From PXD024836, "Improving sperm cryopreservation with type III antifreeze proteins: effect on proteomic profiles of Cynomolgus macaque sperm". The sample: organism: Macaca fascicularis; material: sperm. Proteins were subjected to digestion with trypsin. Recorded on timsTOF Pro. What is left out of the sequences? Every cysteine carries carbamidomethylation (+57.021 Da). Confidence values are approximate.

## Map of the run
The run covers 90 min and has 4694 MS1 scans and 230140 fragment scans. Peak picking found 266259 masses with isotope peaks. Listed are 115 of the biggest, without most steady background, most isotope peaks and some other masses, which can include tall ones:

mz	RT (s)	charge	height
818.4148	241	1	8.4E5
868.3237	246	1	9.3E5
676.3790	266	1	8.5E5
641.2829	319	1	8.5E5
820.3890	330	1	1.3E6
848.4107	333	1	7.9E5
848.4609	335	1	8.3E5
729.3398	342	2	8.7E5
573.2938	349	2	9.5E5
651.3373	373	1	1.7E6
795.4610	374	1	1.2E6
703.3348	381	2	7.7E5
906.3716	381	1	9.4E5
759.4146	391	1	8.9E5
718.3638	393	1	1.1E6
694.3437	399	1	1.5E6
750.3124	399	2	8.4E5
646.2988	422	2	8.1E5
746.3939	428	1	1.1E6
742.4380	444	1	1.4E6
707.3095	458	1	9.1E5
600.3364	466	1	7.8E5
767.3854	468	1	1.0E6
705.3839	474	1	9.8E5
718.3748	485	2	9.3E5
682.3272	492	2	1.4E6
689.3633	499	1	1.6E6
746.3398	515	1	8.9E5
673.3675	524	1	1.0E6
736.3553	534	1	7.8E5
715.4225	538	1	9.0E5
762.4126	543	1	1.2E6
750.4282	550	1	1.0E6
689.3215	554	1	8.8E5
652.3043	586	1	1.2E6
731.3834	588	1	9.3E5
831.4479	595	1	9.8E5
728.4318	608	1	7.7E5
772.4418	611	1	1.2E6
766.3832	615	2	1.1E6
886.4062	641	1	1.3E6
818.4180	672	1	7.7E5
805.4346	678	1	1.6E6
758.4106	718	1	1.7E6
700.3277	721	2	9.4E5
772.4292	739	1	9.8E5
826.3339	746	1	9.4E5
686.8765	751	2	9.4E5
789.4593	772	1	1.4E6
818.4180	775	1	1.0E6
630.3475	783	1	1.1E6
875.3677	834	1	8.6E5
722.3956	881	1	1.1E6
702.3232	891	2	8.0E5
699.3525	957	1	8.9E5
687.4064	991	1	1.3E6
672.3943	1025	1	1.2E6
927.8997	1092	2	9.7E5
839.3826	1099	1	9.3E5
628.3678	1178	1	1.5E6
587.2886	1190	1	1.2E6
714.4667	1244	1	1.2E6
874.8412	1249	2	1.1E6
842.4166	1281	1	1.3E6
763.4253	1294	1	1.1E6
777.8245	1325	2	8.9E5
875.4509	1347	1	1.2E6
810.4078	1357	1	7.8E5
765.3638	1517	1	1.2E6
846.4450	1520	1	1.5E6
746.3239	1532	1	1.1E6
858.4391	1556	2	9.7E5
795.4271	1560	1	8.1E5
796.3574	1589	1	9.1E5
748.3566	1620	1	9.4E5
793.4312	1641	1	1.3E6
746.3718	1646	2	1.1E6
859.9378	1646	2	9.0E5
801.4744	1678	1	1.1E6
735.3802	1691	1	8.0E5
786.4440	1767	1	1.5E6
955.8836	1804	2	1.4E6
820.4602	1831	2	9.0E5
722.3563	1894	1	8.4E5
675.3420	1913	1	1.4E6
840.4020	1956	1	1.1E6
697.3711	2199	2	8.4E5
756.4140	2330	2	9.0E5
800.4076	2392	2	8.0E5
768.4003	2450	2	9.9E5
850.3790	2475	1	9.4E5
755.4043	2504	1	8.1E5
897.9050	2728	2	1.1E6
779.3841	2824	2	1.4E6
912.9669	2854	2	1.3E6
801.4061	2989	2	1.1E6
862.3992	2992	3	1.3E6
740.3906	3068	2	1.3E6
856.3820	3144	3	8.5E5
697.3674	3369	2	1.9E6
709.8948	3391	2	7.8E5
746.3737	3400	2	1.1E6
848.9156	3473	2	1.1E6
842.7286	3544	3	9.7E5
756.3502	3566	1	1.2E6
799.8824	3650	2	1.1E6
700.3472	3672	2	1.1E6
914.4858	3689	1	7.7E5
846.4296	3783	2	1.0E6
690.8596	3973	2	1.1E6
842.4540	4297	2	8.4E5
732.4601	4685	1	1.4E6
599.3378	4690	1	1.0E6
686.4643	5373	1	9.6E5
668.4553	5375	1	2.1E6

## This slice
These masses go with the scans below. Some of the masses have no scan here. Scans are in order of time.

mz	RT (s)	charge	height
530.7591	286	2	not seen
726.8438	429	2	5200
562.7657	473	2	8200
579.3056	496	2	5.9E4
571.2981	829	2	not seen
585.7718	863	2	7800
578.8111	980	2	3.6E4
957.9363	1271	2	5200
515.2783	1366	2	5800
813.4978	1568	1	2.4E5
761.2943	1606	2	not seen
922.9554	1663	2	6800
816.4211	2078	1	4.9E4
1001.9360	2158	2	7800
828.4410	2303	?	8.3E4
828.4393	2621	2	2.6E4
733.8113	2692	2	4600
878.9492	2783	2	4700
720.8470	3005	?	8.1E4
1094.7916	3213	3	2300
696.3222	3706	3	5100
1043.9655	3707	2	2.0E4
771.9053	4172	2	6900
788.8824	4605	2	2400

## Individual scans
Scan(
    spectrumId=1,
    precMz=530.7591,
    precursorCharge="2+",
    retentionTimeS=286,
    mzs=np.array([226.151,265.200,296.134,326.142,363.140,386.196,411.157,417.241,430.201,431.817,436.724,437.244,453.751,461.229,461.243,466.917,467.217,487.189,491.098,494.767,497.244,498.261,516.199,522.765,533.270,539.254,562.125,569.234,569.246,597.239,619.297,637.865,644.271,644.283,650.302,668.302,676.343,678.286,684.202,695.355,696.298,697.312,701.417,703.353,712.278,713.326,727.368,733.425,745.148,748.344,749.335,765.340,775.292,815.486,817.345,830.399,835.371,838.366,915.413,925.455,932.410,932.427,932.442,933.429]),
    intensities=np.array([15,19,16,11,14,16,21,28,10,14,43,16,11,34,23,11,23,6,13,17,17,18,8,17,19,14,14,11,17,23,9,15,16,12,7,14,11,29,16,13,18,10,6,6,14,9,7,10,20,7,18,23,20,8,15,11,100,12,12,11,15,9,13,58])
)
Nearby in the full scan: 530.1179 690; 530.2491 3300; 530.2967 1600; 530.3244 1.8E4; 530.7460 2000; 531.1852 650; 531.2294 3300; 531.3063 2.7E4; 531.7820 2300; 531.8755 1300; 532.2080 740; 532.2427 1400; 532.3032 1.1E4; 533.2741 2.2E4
Labelled peaks:
y3 +LER: 417.241
y5 +SD: 619.297
y6 +E: 748.344
y7 +S: 835.371
y8 +P: 932.427
b2 +KP: 226.151
b6: 644.283
Sequence: KPSESDLER
Est. probability: 75%

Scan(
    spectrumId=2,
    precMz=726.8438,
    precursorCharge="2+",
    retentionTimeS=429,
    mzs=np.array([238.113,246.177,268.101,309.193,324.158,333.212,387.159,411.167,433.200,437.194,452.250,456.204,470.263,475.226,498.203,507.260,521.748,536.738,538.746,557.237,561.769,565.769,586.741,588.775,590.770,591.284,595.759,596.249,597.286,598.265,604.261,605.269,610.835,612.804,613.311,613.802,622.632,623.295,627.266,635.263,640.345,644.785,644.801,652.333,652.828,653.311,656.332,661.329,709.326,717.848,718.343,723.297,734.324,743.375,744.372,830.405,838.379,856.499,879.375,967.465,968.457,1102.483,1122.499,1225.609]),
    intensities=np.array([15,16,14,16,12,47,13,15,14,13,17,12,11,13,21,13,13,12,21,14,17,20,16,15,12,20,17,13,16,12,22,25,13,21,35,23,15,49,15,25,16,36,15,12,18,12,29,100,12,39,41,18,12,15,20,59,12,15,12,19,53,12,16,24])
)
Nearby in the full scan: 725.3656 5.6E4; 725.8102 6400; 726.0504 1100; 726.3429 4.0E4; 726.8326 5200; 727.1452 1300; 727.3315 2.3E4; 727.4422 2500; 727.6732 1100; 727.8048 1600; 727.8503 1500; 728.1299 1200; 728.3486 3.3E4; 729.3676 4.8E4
Labelled peaks:
y2 +VK: 246.177
y3 +S: 333.212
y4 +H: 470.263
y6 +SW: 743.375
y7 +S: 830.405
y8 +H: 967.465
y11^2 +GTV: 612.804
y12^2 +P: 661.329
b6: 623.295
b11^2: 604.261
y4-18: 452.250
y8-18^2: 475.226
y12-18^2: 652.333
b10-18: 1102.483
b12-18^2: 644.785
precursor-18^2: 717.848
precursor-17^2: 718.343
internal-HSSW: 498.203
Sequence: MPGTVHSSWHSVK
Est. probability: 99%

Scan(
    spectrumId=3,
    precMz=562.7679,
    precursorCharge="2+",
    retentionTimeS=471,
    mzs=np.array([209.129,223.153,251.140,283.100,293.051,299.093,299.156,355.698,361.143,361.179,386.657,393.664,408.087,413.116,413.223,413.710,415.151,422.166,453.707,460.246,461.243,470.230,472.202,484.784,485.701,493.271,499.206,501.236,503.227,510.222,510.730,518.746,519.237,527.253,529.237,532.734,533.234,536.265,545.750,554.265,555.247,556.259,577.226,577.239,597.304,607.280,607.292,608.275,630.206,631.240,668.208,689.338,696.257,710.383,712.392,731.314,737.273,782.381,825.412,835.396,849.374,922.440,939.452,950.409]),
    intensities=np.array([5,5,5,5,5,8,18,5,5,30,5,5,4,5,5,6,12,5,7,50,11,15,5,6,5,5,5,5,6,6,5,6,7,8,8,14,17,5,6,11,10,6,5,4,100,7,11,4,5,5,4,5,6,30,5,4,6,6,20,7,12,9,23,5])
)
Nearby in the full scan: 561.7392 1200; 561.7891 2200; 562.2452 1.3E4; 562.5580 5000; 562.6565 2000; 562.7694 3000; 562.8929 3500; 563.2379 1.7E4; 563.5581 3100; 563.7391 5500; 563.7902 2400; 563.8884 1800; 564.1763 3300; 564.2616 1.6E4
Labelled peaks:
y3 +ADR: 361.179
y4 +V: 460.246
y5 +H: 597.304
y5^2: 299.156
y6 +I: 710.383
y6^2: 355.698
y7 +D: 825.412
y8 +N: 939.452
y8^2: 470.230
y9^2 +N: 527.253
b4: 415.151
b8: 835.396
b3-17: 283.100
b5-18: 510.222
Sequence: ANNDIHVADR
Est. probability: 99%

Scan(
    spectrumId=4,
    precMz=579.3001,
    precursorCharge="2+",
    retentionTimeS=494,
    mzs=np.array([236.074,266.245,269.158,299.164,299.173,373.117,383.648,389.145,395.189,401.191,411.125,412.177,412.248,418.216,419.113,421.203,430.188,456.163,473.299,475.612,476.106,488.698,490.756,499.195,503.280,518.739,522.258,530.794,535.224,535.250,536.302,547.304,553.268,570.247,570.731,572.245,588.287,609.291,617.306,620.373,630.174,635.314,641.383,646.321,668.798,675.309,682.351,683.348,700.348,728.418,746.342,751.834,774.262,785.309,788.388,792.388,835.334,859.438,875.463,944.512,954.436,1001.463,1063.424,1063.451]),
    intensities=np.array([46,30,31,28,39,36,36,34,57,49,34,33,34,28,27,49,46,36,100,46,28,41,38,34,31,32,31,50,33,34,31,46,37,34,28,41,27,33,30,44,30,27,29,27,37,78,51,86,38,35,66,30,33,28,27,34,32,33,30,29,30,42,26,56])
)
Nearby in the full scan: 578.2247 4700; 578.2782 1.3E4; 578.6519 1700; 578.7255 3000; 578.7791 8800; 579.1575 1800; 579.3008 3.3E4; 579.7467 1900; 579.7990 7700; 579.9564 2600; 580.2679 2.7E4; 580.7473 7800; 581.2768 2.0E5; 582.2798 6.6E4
Labelled peaks: none
Sequence: unassigned

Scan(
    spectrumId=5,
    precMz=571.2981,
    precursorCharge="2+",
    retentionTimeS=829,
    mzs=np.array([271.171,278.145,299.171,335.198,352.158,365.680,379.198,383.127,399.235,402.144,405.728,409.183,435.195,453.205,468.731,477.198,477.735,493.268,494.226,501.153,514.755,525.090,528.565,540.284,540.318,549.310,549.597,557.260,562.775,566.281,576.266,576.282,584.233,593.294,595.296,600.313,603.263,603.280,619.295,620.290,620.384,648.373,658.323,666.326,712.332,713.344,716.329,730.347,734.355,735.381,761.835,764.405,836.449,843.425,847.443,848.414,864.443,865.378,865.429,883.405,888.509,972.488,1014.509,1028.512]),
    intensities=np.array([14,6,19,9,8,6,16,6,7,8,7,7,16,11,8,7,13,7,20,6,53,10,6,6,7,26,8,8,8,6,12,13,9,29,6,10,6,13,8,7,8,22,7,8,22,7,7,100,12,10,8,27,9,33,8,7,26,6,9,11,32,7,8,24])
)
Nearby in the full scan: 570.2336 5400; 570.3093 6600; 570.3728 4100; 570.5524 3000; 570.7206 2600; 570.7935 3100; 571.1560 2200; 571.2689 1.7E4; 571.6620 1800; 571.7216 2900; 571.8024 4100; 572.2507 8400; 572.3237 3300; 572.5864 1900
Labelled peaks:
y3 +TMK: 379.198
y4 +D: 494.226
y5 +V: 593.294
y6 +H: 730.347
y6^2: 365.680
y7 +I: 843.425
y9 +GQ: 1028.512
y9^2: 514.755
b3 +LGQ: 299.171
b5 +IH: 549.310
b6 +V: 648.373
b8 +DT: 864.443
y4-17: 477.198
y5-17: 576.266
y6-18: 712.332
y8-17^2: 477.735
b8-17: 847.443
a3: 271.171
a6: 620.384
internal-HVD: 352.158
internal-HVDT: 453.205
Sequence: LGQIHVDTMK
Est. probability: 99%

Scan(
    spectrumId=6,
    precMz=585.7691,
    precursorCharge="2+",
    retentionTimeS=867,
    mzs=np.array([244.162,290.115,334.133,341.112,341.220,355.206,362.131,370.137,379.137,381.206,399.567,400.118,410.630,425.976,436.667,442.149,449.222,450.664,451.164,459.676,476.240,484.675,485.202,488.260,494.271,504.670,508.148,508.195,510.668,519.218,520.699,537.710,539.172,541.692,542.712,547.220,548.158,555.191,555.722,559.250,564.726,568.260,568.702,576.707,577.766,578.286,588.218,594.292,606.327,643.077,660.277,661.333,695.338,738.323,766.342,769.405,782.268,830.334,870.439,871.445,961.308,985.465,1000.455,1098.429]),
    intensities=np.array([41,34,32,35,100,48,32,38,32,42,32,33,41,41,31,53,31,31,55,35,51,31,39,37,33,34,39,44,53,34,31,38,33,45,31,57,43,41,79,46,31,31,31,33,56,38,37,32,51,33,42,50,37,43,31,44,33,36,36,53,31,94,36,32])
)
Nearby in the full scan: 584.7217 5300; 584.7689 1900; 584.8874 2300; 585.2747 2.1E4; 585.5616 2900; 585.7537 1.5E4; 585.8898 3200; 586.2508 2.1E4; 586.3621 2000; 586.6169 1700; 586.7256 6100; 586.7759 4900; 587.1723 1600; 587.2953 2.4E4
Labelled peaks:
y2 +PK: 244.162
y3 +P: 341.220
y5 +QH: 606.327
y6 +Y: 769.405
y7 +T: 870.439
y8 +D: 985.465
b7: 830.334
b5-18: 547.220
Sequence: GQDTYQHPPK
Est. probability: 90%

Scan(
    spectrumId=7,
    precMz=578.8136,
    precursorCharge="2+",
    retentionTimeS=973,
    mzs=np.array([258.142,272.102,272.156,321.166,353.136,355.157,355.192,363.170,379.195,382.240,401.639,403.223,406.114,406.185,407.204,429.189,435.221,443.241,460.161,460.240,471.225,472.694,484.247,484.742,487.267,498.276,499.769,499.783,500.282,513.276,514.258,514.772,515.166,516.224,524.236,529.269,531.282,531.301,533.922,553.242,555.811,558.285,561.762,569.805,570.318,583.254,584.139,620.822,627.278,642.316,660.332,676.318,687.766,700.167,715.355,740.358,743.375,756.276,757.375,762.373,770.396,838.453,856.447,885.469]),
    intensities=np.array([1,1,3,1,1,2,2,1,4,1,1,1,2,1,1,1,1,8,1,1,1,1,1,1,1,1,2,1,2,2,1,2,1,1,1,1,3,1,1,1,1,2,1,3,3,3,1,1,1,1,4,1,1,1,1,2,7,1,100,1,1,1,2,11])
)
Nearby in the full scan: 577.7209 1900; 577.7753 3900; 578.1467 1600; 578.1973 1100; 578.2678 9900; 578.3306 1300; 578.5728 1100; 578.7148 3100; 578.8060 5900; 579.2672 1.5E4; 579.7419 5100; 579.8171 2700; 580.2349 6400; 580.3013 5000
Labelled peaks:
y3 +VER: 403.223
y4 +Q: 531.282
y5 +E: 660.332
y6 +P: 757.375
y6^2: 379.195
y7 +K: 885.469
y7^2: 443.241
y8^2 +L: 499.783
b3 +TGL: 272.156
y4-18: 513.276
y4-17: 514.258
y5-18: 642.316
y6-17: 740.358
b4-18: 382.240
precursor-18^2: 569.805
precursor-17^2: 570.318
internal-PEQ: 355.157
internal-KPE: 355.192
y8^2 iso1: 500.282
Sequence: TGLKPEQVER
Est. probability: 99%

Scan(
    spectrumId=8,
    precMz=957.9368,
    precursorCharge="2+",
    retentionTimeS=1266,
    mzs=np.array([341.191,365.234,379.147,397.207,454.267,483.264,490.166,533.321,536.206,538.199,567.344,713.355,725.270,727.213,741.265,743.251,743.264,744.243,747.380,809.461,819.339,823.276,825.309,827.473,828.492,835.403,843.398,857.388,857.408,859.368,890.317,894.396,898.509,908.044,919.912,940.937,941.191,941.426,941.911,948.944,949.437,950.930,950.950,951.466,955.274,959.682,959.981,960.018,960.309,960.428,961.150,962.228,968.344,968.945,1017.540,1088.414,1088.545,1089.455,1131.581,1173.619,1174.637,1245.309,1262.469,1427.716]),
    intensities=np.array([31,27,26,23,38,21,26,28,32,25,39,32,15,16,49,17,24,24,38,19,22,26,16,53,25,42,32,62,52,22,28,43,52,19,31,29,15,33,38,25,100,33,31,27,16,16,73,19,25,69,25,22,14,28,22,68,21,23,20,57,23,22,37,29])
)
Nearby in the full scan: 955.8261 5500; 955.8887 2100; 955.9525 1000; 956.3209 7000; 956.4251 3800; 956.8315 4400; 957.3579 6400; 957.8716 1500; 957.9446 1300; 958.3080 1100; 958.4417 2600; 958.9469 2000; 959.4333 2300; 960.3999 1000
Labelled peaks:
y3 +HGK: 341.191
y4 +L: 454.267
y7 +PYL: 827.473
y8 +A: 898.509
y10 +FQ: 1173.619
y12^2 +HD: 713.355
y14^2 +CQ: 857.408
b4: 490.166
b9: 1088.414
precursor-18^2: 948.944
precursor-17^2: 949.437
Sequence: SNCQHDFQAPYLLHGK
Est. probability: 75%

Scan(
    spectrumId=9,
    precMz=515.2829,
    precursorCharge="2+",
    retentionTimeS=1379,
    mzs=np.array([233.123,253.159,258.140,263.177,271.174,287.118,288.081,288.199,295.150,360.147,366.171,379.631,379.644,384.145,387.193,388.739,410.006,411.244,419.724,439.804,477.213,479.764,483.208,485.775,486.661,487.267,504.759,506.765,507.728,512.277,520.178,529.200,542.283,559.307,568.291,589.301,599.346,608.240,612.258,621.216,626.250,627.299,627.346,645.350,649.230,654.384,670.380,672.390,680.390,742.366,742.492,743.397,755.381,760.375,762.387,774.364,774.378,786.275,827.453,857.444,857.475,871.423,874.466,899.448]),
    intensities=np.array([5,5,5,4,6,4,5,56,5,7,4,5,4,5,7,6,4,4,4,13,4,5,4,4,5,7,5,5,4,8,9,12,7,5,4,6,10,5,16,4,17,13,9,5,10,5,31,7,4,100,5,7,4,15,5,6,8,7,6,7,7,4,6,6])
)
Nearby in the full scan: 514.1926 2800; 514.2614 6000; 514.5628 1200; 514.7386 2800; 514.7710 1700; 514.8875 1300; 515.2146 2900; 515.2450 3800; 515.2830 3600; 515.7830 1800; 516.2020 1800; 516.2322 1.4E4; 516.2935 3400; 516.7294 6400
Labelled peaks:
y2 +LR: 288.199
y5 +ELD: 645.350
y6 +D: 760.375
b6: 742.366
y2-17: 271.174
y7-17: 899.448
precursor-17^2: 506.765
Sequence: LRDELDLR
Est. probability: 98%

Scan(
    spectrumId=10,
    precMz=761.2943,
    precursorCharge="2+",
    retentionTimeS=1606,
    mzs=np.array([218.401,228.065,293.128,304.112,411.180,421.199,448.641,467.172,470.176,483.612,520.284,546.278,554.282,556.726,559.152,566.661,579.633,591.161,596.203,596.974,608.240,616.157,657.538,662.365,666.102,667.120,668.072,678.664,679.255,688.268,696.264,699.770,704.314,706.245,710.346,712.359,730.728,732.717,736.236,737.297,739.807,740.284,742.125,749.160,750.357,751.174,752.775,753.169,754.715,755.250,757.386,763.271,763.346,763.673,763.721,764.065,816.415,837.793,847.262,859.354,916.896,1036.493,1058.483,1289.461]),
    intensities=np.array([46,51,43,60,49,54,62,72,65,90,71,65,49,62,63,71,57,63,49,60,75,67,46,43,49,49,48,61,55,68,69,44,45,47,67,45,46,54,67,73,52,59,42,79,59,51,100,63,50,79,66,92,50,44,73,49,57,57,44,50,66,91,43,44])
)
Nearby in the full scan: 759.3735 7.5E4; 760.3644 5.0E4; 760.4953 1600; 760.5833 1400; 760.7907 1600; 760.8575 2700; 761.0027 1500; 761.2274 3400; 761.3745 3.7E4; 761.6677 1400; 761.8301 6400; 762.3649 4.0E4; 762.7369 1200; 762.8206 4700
Labelled peaks: none
Sequence: no confident match

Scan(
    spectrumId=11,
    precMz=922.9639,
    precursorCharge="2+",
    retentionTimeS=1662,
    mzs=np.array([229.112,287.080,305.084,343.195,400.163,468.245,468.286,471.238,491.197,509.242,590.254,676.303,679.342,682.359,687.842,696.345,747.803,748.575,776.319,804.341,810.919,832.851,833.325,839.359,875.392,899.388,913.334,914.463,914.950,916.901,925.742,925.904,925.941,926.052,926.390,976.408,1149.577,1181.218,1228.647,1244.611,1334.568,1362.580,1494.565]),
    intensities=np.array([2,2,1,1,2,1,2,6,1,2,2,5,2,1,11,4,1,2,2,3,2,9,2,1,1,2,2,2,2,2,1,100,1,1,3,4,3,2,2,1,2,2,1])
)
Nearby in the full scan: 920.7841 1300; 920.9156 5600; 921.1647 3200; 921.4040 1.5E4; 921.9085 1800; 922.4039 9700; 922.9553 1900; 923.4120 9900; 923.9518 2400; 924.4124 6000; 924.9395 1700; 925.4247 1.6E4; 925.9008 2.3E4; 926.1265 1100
Labelled peaks:
y10: 1149.577
y12^2 +PQ: 687.842
b2 +VE: 229.112
b4 +IE: 471.238
b6 +PQ: 696.345
b11: 1244.611
Sequence: VEIEPQPQPEPTPVRE
Est. probability: 40%

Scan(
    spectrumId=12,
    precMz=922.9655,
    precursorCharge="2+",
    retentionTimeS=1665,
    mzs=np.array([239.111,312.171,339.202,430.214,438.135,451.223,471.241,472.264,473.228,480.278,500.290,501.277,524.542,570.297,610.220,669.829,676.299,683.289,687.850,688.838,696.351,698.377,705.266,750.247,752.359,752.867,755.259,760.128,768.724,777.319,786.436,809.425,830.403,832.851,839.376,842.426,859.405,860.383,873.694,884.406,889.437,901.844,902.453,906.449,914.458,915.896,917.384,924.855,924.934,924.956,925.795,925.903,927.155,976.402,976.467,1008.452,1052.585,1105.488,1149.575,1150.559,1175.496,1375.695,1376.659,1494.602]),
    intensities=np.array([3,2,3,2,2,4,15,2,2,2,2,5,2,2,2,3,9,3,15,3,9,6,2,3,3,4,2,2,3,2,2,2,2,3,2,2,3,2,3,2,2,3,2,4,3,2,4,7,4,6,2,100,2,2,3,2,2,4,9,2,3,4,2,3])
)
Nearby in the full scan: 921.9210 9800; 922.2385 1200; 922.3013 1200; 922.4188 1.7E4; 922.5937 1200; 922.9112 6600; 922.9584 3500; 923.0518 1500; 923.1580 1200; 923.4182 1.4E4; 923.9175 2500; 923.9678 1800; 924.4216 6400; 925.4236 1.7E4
Labelled peaks:
y6: 698.377
y10: 1149.575
y12^2 +PQ: 687.850
b4: 471.241
b6 +PQ: 696.351
precursor-17^2: 914.458
Sequence: VEIEPQPQPEPTPVRE
Est. probability: 60%

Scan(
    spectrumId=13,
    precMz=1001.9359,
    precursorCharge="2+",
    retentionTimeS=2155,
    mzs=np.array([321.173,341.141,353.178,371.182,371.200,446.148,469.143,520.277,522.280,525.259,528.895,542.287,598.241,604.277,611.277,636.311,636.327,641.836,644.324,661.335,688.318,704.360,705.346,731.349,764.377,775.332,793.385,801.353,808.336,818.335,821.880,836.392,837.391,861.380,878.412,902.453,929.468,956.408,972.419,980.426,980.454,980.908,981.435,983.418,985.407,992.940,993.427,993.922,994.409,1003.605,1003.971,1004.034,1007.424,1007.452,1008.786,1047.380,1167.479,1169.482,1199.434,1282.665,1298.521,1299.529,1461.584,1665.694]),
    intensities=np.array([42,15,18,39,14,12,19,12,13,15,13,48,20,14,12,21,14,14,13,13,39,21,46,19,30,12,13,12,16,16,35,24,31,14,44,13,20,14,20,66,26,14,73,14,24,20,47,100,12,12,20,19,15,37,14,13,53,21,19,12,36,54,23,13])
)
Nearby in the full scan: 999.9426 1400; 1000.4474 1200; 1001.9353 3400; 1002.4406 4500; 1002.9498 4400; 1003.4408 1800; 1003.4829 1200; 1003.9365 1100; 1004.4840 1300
Labelled peaks:
y3 +SSK: 321.173
y6 +DSI: 636.311
y7 +Q: 764.377
y8 +N: 878.412
y9 +E: 1007.452
y10 +C: 1167.479
y11 +M: 1298.521
y12 +Y: 1461.584
b5: 542.287
b6 +Y: 705.346
b7 +M: 836.392
y8-17: 861.380
y13-17^2: 808.336
b4-18: 353.178
b5-17: 525.259
b6-17: 688.318
precursor-18^2: 992.940
precursor-17^2: 993.427
precursor-17^2 iso1: 993.922
y11 iso1: 1299.529
Sequence: ADLAK[Carbamyl]YMCENQDSISSK
Est. probability: 90%

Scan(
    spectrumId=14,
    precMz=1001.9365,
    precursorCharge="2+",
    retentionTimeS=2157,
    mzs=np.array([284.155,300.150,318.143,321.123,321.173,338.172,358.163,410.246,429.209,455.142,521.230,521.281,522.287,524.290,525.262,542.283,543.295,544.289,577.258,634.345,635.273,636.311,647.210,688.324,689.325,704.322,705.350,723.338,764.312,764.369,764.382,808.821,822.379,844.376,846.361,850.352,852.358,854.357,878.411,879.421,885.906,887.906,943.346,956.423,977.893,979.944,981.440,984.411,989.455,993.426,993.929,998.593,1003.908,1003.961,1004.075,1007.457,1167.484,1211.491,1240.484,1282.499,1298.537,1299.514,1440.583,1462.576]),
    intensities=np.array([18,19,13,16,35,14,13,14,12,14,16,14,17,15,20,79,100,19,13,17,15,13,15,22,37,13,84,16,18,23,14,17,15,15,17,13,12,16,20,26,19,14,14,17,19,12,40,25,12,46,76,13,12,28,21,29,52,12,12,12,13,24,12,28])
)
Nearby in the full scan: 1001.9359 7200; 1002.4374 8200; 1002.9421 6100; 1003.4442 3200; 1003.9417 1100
Same precursor as scan 13 and at about the same time. Shared peaks include that scan's b6, y3, y6, y7, y8, y9, y10 and y11.
Labelled peaks:
y3 +SSK: 321.173
y5 +SI: 521.281
y6 +D: 636.311
y7 +Q: 764.382
y8 +N: 878.411
y9 +E: 1007.457
y10 +C: 1167.484
y11 +M: 1298.537
y14^2 +AK[Carbamyl]Y: 852.358
b3 +ADL: 300.150
b5 +AK[Carbamyl]: 542.283
b6 +Y: 705.350
y9-18: 989.455
b5-18: 524.290
b5-17: 525.262
b6-17: 688.324
precursor-17^2: 993.426
precursor-17^2 iso1: 993.929
Sequence: ADLAK[Carbamyl]YMCENQDSISSK
Est. probability: 90%

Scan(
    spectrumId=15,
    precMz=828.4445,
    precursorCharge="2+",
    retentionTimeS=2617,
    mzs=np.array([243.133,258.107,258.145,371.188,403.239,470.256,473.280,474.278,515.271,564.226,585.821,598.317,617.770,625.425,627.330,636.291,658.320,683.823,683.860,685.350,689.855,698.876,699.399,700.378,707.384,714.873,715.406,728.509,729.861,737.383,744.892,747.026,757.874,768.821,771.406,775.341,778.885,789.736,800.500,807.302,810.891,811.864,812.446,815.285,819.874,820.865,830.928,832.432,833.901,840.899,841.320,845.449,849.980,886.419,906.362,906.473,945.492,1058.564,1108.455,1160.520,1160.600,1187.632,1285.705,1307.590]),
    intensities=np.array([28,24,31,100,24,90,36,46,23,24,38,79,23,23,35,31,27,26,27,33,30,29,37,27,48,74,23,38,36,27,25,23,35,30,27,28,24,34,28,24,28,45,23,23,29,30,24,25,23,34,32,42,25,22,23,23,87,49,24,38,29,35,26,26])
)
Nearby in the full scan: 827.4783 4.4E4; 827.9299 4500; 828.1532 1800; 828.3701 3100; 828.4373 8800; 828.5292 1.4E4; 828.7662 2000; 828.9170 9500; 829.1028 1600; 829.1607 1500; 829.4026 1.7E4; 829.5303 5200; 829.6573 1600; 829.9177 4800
Labelled peaks:
y4: 473.280
y6 +EL: 715.406
y8 +TE: 945.492
y11 +VQL: 1285.705
y12^2 +Q: 707.384
b2 +LE: 243.133
b3 +Q: 371.188
b4 +V: 470.256
b5 +Q: 598.317
b7 +LT: 812.446
y12-17^2: 698.876
Sequence: LEQVQLTEELAVQR
Est. probability: 99%

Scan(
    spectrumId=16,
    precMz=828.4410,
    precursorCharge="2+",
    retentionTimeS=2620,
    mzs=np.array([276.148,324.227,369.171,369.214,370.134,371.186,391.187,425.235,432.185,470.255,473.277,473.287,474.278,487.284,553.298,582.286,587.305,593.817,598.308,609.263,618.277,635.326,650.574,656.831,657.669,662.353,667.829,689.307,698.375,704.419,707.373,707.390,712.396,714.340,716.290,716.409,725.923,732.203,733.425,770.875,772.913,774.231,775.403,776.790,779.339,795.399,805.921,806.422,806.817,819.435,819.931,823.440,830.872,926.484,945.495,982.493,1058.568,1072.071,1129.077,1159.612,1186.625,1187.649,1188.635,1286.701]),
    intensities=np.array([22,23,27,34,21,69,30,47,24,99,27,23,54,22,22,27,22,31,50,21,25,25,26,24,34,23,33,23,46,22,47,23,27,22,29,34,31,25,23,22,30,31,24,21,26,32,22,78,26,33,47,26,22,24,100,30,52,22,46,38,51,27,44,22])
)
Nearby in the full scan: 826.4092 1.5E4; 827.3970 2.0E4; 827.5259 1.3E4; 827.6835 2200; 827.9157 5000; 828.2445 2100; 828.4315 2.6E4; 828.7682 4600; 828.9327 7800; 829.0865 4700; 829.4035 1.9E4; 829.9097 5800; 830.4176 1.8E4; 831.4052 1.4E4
The same precursor as scan 15 and at about the same time. Shared peaks include scan 15's b3, b4, b5, y4, y8 and y12^2.
Labelled peaks:
y4: 473.287
y8: 945.495
y9 +L: 1058.568
y10 +Q: 1186.625
y10^2: 593.817
y12^2 +QV: 707.390
b3 +LEQ: 371.186
b4 +V: 470.255
b5 +Q: 598.308
y6-17: 698.375
b7-17: 795.399
precursor-18^2: 819.435
precursor-17^2: 819.931
Sequence: LEQVQLTEELAVQR
Est. probability: 90%

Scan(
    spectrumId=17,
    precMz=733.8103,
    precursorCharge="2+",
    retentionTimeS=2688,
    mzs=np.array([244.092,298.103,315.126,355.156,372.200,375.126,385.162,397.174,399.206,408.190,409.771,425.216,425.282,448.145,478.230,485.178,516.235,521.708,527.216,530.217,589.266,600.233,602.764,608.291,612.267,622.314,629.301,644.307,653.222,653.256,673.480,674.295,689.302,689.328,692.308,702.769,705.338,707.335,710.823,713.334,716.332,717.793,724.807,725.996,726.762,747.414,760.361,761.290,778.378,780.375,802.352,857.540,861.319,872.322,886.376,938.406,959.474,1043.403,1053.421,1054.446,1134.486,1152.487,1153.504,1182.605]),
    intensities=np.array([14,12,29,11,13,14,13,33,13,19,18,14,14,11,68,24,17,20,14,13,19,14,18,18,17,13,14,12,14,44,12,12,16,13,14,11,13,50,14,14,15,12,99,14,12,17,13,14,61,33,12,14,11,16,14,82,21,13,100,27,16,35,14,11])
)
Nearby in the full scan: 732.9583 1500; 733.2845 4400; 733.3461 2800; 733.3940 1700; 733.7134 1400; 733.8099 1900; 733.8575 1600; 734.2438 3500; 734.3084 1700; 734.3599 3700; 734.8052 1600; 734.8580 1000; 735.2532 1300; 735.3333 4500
Labelled peaks:
y4: 478.230
y6 +TQ: 707.335
y7 +A: 778.378
y8 +C: 938.406
y9 +D: 1053.421
y9^2: 527.216
y10 +V: 1152.487
y11^2 +A: 612.267
b2 +QD: 244.092
b3 +A: 315.126
b8: 861.319
y5-17: 589.266
y6-18: 689.328
y7-18: 760.361
y10-18: 1134.486
b3-17: 298.103
b4-17: 397.174
b10-17: 1043.403
precursor-18^2: 724.807
internal-DCAT: 448.145
Sequence: QDAVDCATQAMEK
Est. probability: 99%

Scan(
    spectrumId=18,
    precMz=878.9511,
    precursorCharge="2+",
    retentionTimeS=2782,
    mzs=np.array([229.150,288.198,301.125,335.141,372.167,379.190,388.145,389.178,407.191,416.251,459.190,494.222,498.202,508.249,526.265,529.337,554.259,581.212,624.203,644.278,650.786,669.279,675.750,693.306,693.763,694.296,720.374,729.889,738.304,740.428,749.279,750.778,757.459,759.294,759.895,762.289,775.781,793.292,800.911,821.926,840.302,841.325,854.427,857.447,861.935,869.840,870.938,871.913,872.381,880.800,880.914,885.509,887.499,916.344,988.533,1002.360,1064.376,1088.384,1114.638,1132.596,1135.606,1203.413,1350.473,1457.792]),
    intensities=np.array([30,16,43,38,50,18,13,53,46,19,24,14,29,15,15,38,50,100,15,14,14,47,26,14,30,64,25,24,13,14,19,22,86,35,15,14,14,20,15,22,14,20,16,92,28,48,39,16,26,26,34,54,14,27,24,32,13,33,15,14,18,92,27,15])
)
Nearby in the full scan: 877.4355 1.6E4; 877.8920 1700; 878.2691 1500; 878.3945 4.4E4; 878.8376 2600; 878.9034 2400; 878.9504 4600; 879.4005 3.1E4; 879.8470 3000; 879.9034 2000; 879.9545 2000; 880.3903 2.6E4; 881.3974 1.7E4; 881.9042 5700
Labelled peaks:
y2 +LR: 288.198
y3 +Q: 416.251
y4 +L: 529.337
y6 +GK[Carbamyl]: 757.459
y7 +Q: 885.509
y14^2: 821.926
b2 +NW: 301.125
b3 +A: 372.167
b4 +S: 459.190
b6 +GQ: 644.278
b7 +D: 759.294
b8 +L: 872.381
y6-17: 740.428
y13-17^2: 720.374
b5-18: 498.202
Sequence: NWASGQDLQGK[Carbamyl]LQLR
Est. probability: 90%

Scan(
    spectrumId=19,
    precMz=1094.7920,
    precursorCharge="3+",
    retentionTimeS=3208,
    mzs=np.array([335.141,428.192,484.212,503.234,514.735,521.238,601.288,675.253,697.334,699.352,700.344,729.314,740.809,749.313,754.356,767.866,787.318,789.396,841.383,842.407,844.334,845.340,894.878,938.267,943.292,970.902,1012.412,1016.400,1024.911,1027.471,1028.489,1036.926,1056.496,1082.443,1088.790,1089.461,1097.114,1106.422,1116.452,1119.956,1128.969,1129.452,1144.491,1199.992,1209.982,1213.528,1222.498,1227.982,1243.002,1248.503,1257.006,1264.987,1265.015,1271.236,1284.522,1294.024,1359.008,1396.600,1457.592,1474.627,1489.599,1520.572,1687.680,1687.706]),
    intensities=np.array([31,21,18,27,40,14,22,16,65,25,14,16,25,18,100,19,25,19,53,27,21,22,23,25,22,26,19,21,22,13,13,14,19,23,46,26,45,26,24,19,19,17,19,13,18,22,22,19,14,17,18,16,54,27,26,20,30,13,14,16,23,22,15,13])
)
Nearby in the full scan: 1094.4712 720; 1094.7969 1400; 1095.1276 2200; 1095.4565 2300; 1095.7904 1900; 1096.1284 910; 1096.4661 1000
Labelled peaks:
y2 +CR: 335.141
y4 +PA: 503.234
y6 +PP: 697.334
y7 +G: 754.356
y8 +S: 841.383
y9 +W: 1027.471
y11 +GE: 1213.528
y13 +DE: 1457.592
y13^2: 729.314
b12: 1396.600
b13^2 +T: 749.313
b17^2: 970.902
b22^2: 1265.015
b27^2: 1474.627
b8-18^2: 428.192
b20-17^2: 1119.956
b23-18^2: 1284.522
precursor-18^3: 1088.790
Sequence: GFTMIGEHSIYCTVNDDEGEWSGPPPACR
Est. probability: 90%

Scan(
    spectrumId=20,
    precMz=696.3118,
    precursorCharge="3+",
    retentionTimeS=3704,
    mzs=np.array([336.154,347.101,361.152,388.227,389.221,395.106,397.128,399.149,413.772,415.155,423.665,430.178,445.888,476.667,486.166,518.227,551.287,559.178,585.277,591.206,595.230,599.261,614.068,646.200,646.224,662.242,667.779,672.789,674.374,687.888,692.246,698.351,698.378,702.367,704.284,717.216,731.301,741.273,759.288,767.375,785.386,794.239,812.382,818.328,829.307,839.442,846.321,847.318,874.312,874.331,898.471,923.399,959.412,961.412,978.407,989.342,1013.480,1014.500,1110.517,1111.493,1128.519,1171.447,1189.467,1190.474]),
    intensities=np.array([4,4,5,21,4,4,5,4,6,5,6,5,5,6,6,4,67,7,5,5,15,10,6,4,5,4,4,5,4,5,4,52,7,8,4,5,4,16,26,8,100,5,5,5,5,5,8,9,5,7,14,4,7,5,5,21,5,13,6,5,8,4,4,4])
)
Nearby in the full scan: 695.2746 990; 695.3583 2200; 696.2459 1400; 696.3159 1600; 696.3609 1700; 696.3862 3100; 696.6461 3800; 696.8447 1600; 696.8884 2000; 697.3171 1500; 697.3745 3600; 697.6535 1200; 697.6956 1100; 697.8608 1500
Labelled peaks:
y3 +VNR: 388.227
y4 +Y: 551.287
y5 +F: 698.351
y6 +S: 785.386
y7 +L: 898.471
y8 +D: 1013.480
y9 +D: 1128.519
b6: 599.261
b7 +C: 759.288
b8 +S: 846.321
b9 +I: 959.412
b11 +DD: 1189.467
y6-18: 767.375
y9-18: 1110.517
y9-17: 1111.493
y17-18^2: 978.407
b7-18: 741.273
b11-18: 1171.447
a8: 818.328
internal-GEC: 347.101
internal-CSI: 361.152
internal-PDGE: 399.149
internal-PDGEC: 559.178
b8 iso1: 847.318
b11 iso1: 1190.474
Sequence: ISPDGECSIDDLSFYVNR
Est. probability: 99%

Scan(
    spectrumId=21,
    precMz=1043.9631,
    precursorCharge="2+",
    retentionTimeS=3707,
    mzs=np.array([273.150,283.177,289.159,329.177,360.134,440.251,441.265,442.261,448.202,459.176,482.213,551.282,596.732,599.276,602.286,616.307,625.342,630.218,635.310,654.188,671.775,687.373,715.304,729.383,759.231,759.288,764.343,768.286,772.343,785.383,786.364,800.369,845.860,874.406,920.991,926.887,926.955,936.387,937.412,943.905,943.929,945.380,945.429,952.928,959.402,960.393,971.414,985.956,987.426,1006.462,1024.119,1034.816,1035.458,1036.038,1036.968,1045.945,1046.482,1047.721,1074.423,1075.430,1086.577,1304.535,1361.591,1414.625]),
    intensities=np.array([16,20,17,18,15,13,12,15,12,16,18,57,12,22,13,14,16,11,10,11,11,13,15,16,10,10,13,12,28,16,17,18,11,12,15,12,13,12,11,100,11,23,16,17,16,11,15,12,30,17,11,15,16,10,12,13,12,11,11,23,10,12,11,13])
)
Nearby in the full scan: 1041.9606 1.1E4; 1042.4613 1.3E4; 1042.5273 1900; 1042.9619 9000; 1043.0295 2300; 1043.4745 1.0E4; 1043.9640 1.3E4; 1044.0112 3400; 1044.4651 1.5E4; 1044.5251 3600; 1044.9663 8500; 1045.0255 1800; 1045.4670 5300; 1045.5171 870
The same neutral mass as scan 20, at another charge and at about the same time. Recurring here: scan 20's b7, b9, y4 and y6.
Labelled peaks:
y2 +NR: 289.159
y4 +YV: 551.282
y6 +SF: 785.383
y16^2: 943.905
y17^2 +S: 987.426
b7: 759.288
b9 +SI: 959.402
b10 +D: 1074.423
precursor-17^2: 1035.458
Sequence: ISPDGECSIDDLSFYVNR
Est. probability: 85%

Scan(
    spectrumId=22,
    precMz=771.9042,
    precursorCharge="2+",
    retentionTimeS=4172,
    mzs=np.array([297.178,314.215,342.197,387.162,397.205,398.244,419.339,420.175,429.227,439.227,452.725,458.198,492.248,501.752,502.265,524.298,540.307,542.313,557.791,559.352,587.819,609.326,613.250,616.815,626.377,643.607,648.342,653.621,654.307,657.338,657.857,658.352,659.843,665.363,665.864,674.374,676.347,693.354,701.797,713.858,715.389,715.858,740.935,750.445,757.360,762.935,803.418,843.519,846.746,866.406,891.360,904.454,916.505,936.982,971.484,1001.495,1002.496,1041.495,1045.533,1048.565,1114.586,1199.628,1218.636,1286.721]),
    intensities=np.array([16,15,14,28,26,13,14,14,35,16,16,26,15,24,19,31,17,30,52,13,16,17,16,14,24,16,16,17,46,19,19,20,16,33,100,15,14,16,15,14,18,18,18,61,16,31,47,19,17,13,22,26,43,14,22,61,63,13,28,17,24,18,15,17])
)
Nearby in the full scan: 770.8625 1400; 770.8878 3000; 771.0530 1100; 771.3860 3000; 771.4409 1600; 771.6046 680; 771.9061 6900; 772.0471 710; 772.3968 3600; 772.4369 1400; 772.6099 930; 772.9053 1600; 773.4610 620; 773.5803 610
Labelled peaks:
y5: 654.307
y7 +HL: 904.454
y7^2: 452.725
y8 +P: 1001.495
y9 +L: 1114.586
y9^2: 557.791
y11^2 +TV: 657.857
b4: 429.227
b5 +L: 542.313
b11^2: 648.342
y8-18^2: 492.248
b5-18: 524.298
y8 iso1: 1002.496
Sequence: LDTVLPHLYNETK
Est. probability: 98%

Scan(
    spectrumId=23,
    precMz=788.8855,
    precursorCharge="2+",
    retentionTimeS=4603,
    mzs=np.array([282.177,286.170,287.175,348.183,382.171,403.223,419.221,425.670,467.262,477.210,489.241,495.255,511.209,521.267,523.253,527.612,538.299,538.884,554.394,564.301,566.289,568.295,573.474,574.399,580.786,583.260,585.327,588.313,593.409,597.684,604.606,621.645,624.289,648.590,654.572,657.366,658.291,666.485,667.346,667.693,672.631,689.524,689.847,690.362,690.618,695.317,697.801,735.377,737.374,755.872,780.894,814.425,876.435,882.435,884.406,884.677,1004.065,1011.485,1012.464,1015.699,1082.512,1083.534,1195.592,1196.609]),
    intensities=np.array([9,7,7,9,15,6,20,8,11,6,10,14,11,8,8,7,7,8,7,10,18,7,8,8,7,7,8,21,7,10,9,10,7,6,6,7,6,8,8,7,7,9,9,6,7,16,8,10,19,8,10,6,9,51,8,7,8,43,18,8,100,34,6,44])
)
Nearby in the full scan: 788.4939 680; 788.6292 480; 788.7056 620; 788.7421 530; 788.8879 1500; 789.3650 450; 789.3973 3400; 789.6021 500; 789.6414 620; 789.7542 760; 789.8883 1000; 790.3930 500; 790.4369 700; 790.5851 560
Labelled peaks:
y4: 489.241
y5 +V: 588.313
y6 +F: 735.377
y7 +F: 882.435
y8 +E: 1011.485
y9 +A: 1082.512
y10 +L: 1195.592
b3 +AFY: 382.171
b4 +L: 495.255
b5 +A: 566.289
a4: 467.262
a5: 538.299
Sequence: AFYLAEFFVNEAR
Est. probability: 99%

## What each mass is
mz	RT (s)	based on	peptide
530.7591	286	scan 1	KPSESDLER (uncertain)
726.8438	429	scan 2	MPGTVHSSWHSVK
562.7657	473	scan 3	ANNDIHVADR
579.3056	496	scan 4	unknown
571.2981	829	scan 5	LGQIHVDTMK
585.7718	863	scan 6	GQDTYQHPPK
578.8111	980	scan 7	TGLKPEQVER
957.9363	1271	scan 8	SNCQHDFQAPYLLHGK (uncertain)
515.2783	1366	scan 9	LRDELDLR
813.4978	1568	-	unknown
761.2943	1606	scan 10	unknown
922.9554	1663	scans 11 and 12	VEIEPQPQPEPTPVRE (uncertain)
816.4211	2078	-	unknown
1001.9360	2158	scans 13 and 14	ADLAK[Carbamyl]YMCENQDSISSK
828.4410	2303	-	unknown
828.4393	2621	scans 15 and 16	LEQVQLTEELAVQR
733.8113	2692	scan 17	QDAVDCATQAMEK
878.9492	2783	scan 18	NWASGQDLQGK[Carbamyl]LQLR
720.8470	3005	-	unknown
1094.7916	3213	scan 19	GFTMIGEHSIYCTVNDDEGEWSGPPPACR
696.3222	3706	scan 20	ISPDGECSIDDLSFYVNR
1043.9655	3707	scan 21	ISPDGECSIDDLSFYVNR
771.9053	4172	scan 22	LDTVLPHLYNETK
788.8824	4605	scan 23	AFYLAEFFVNEAR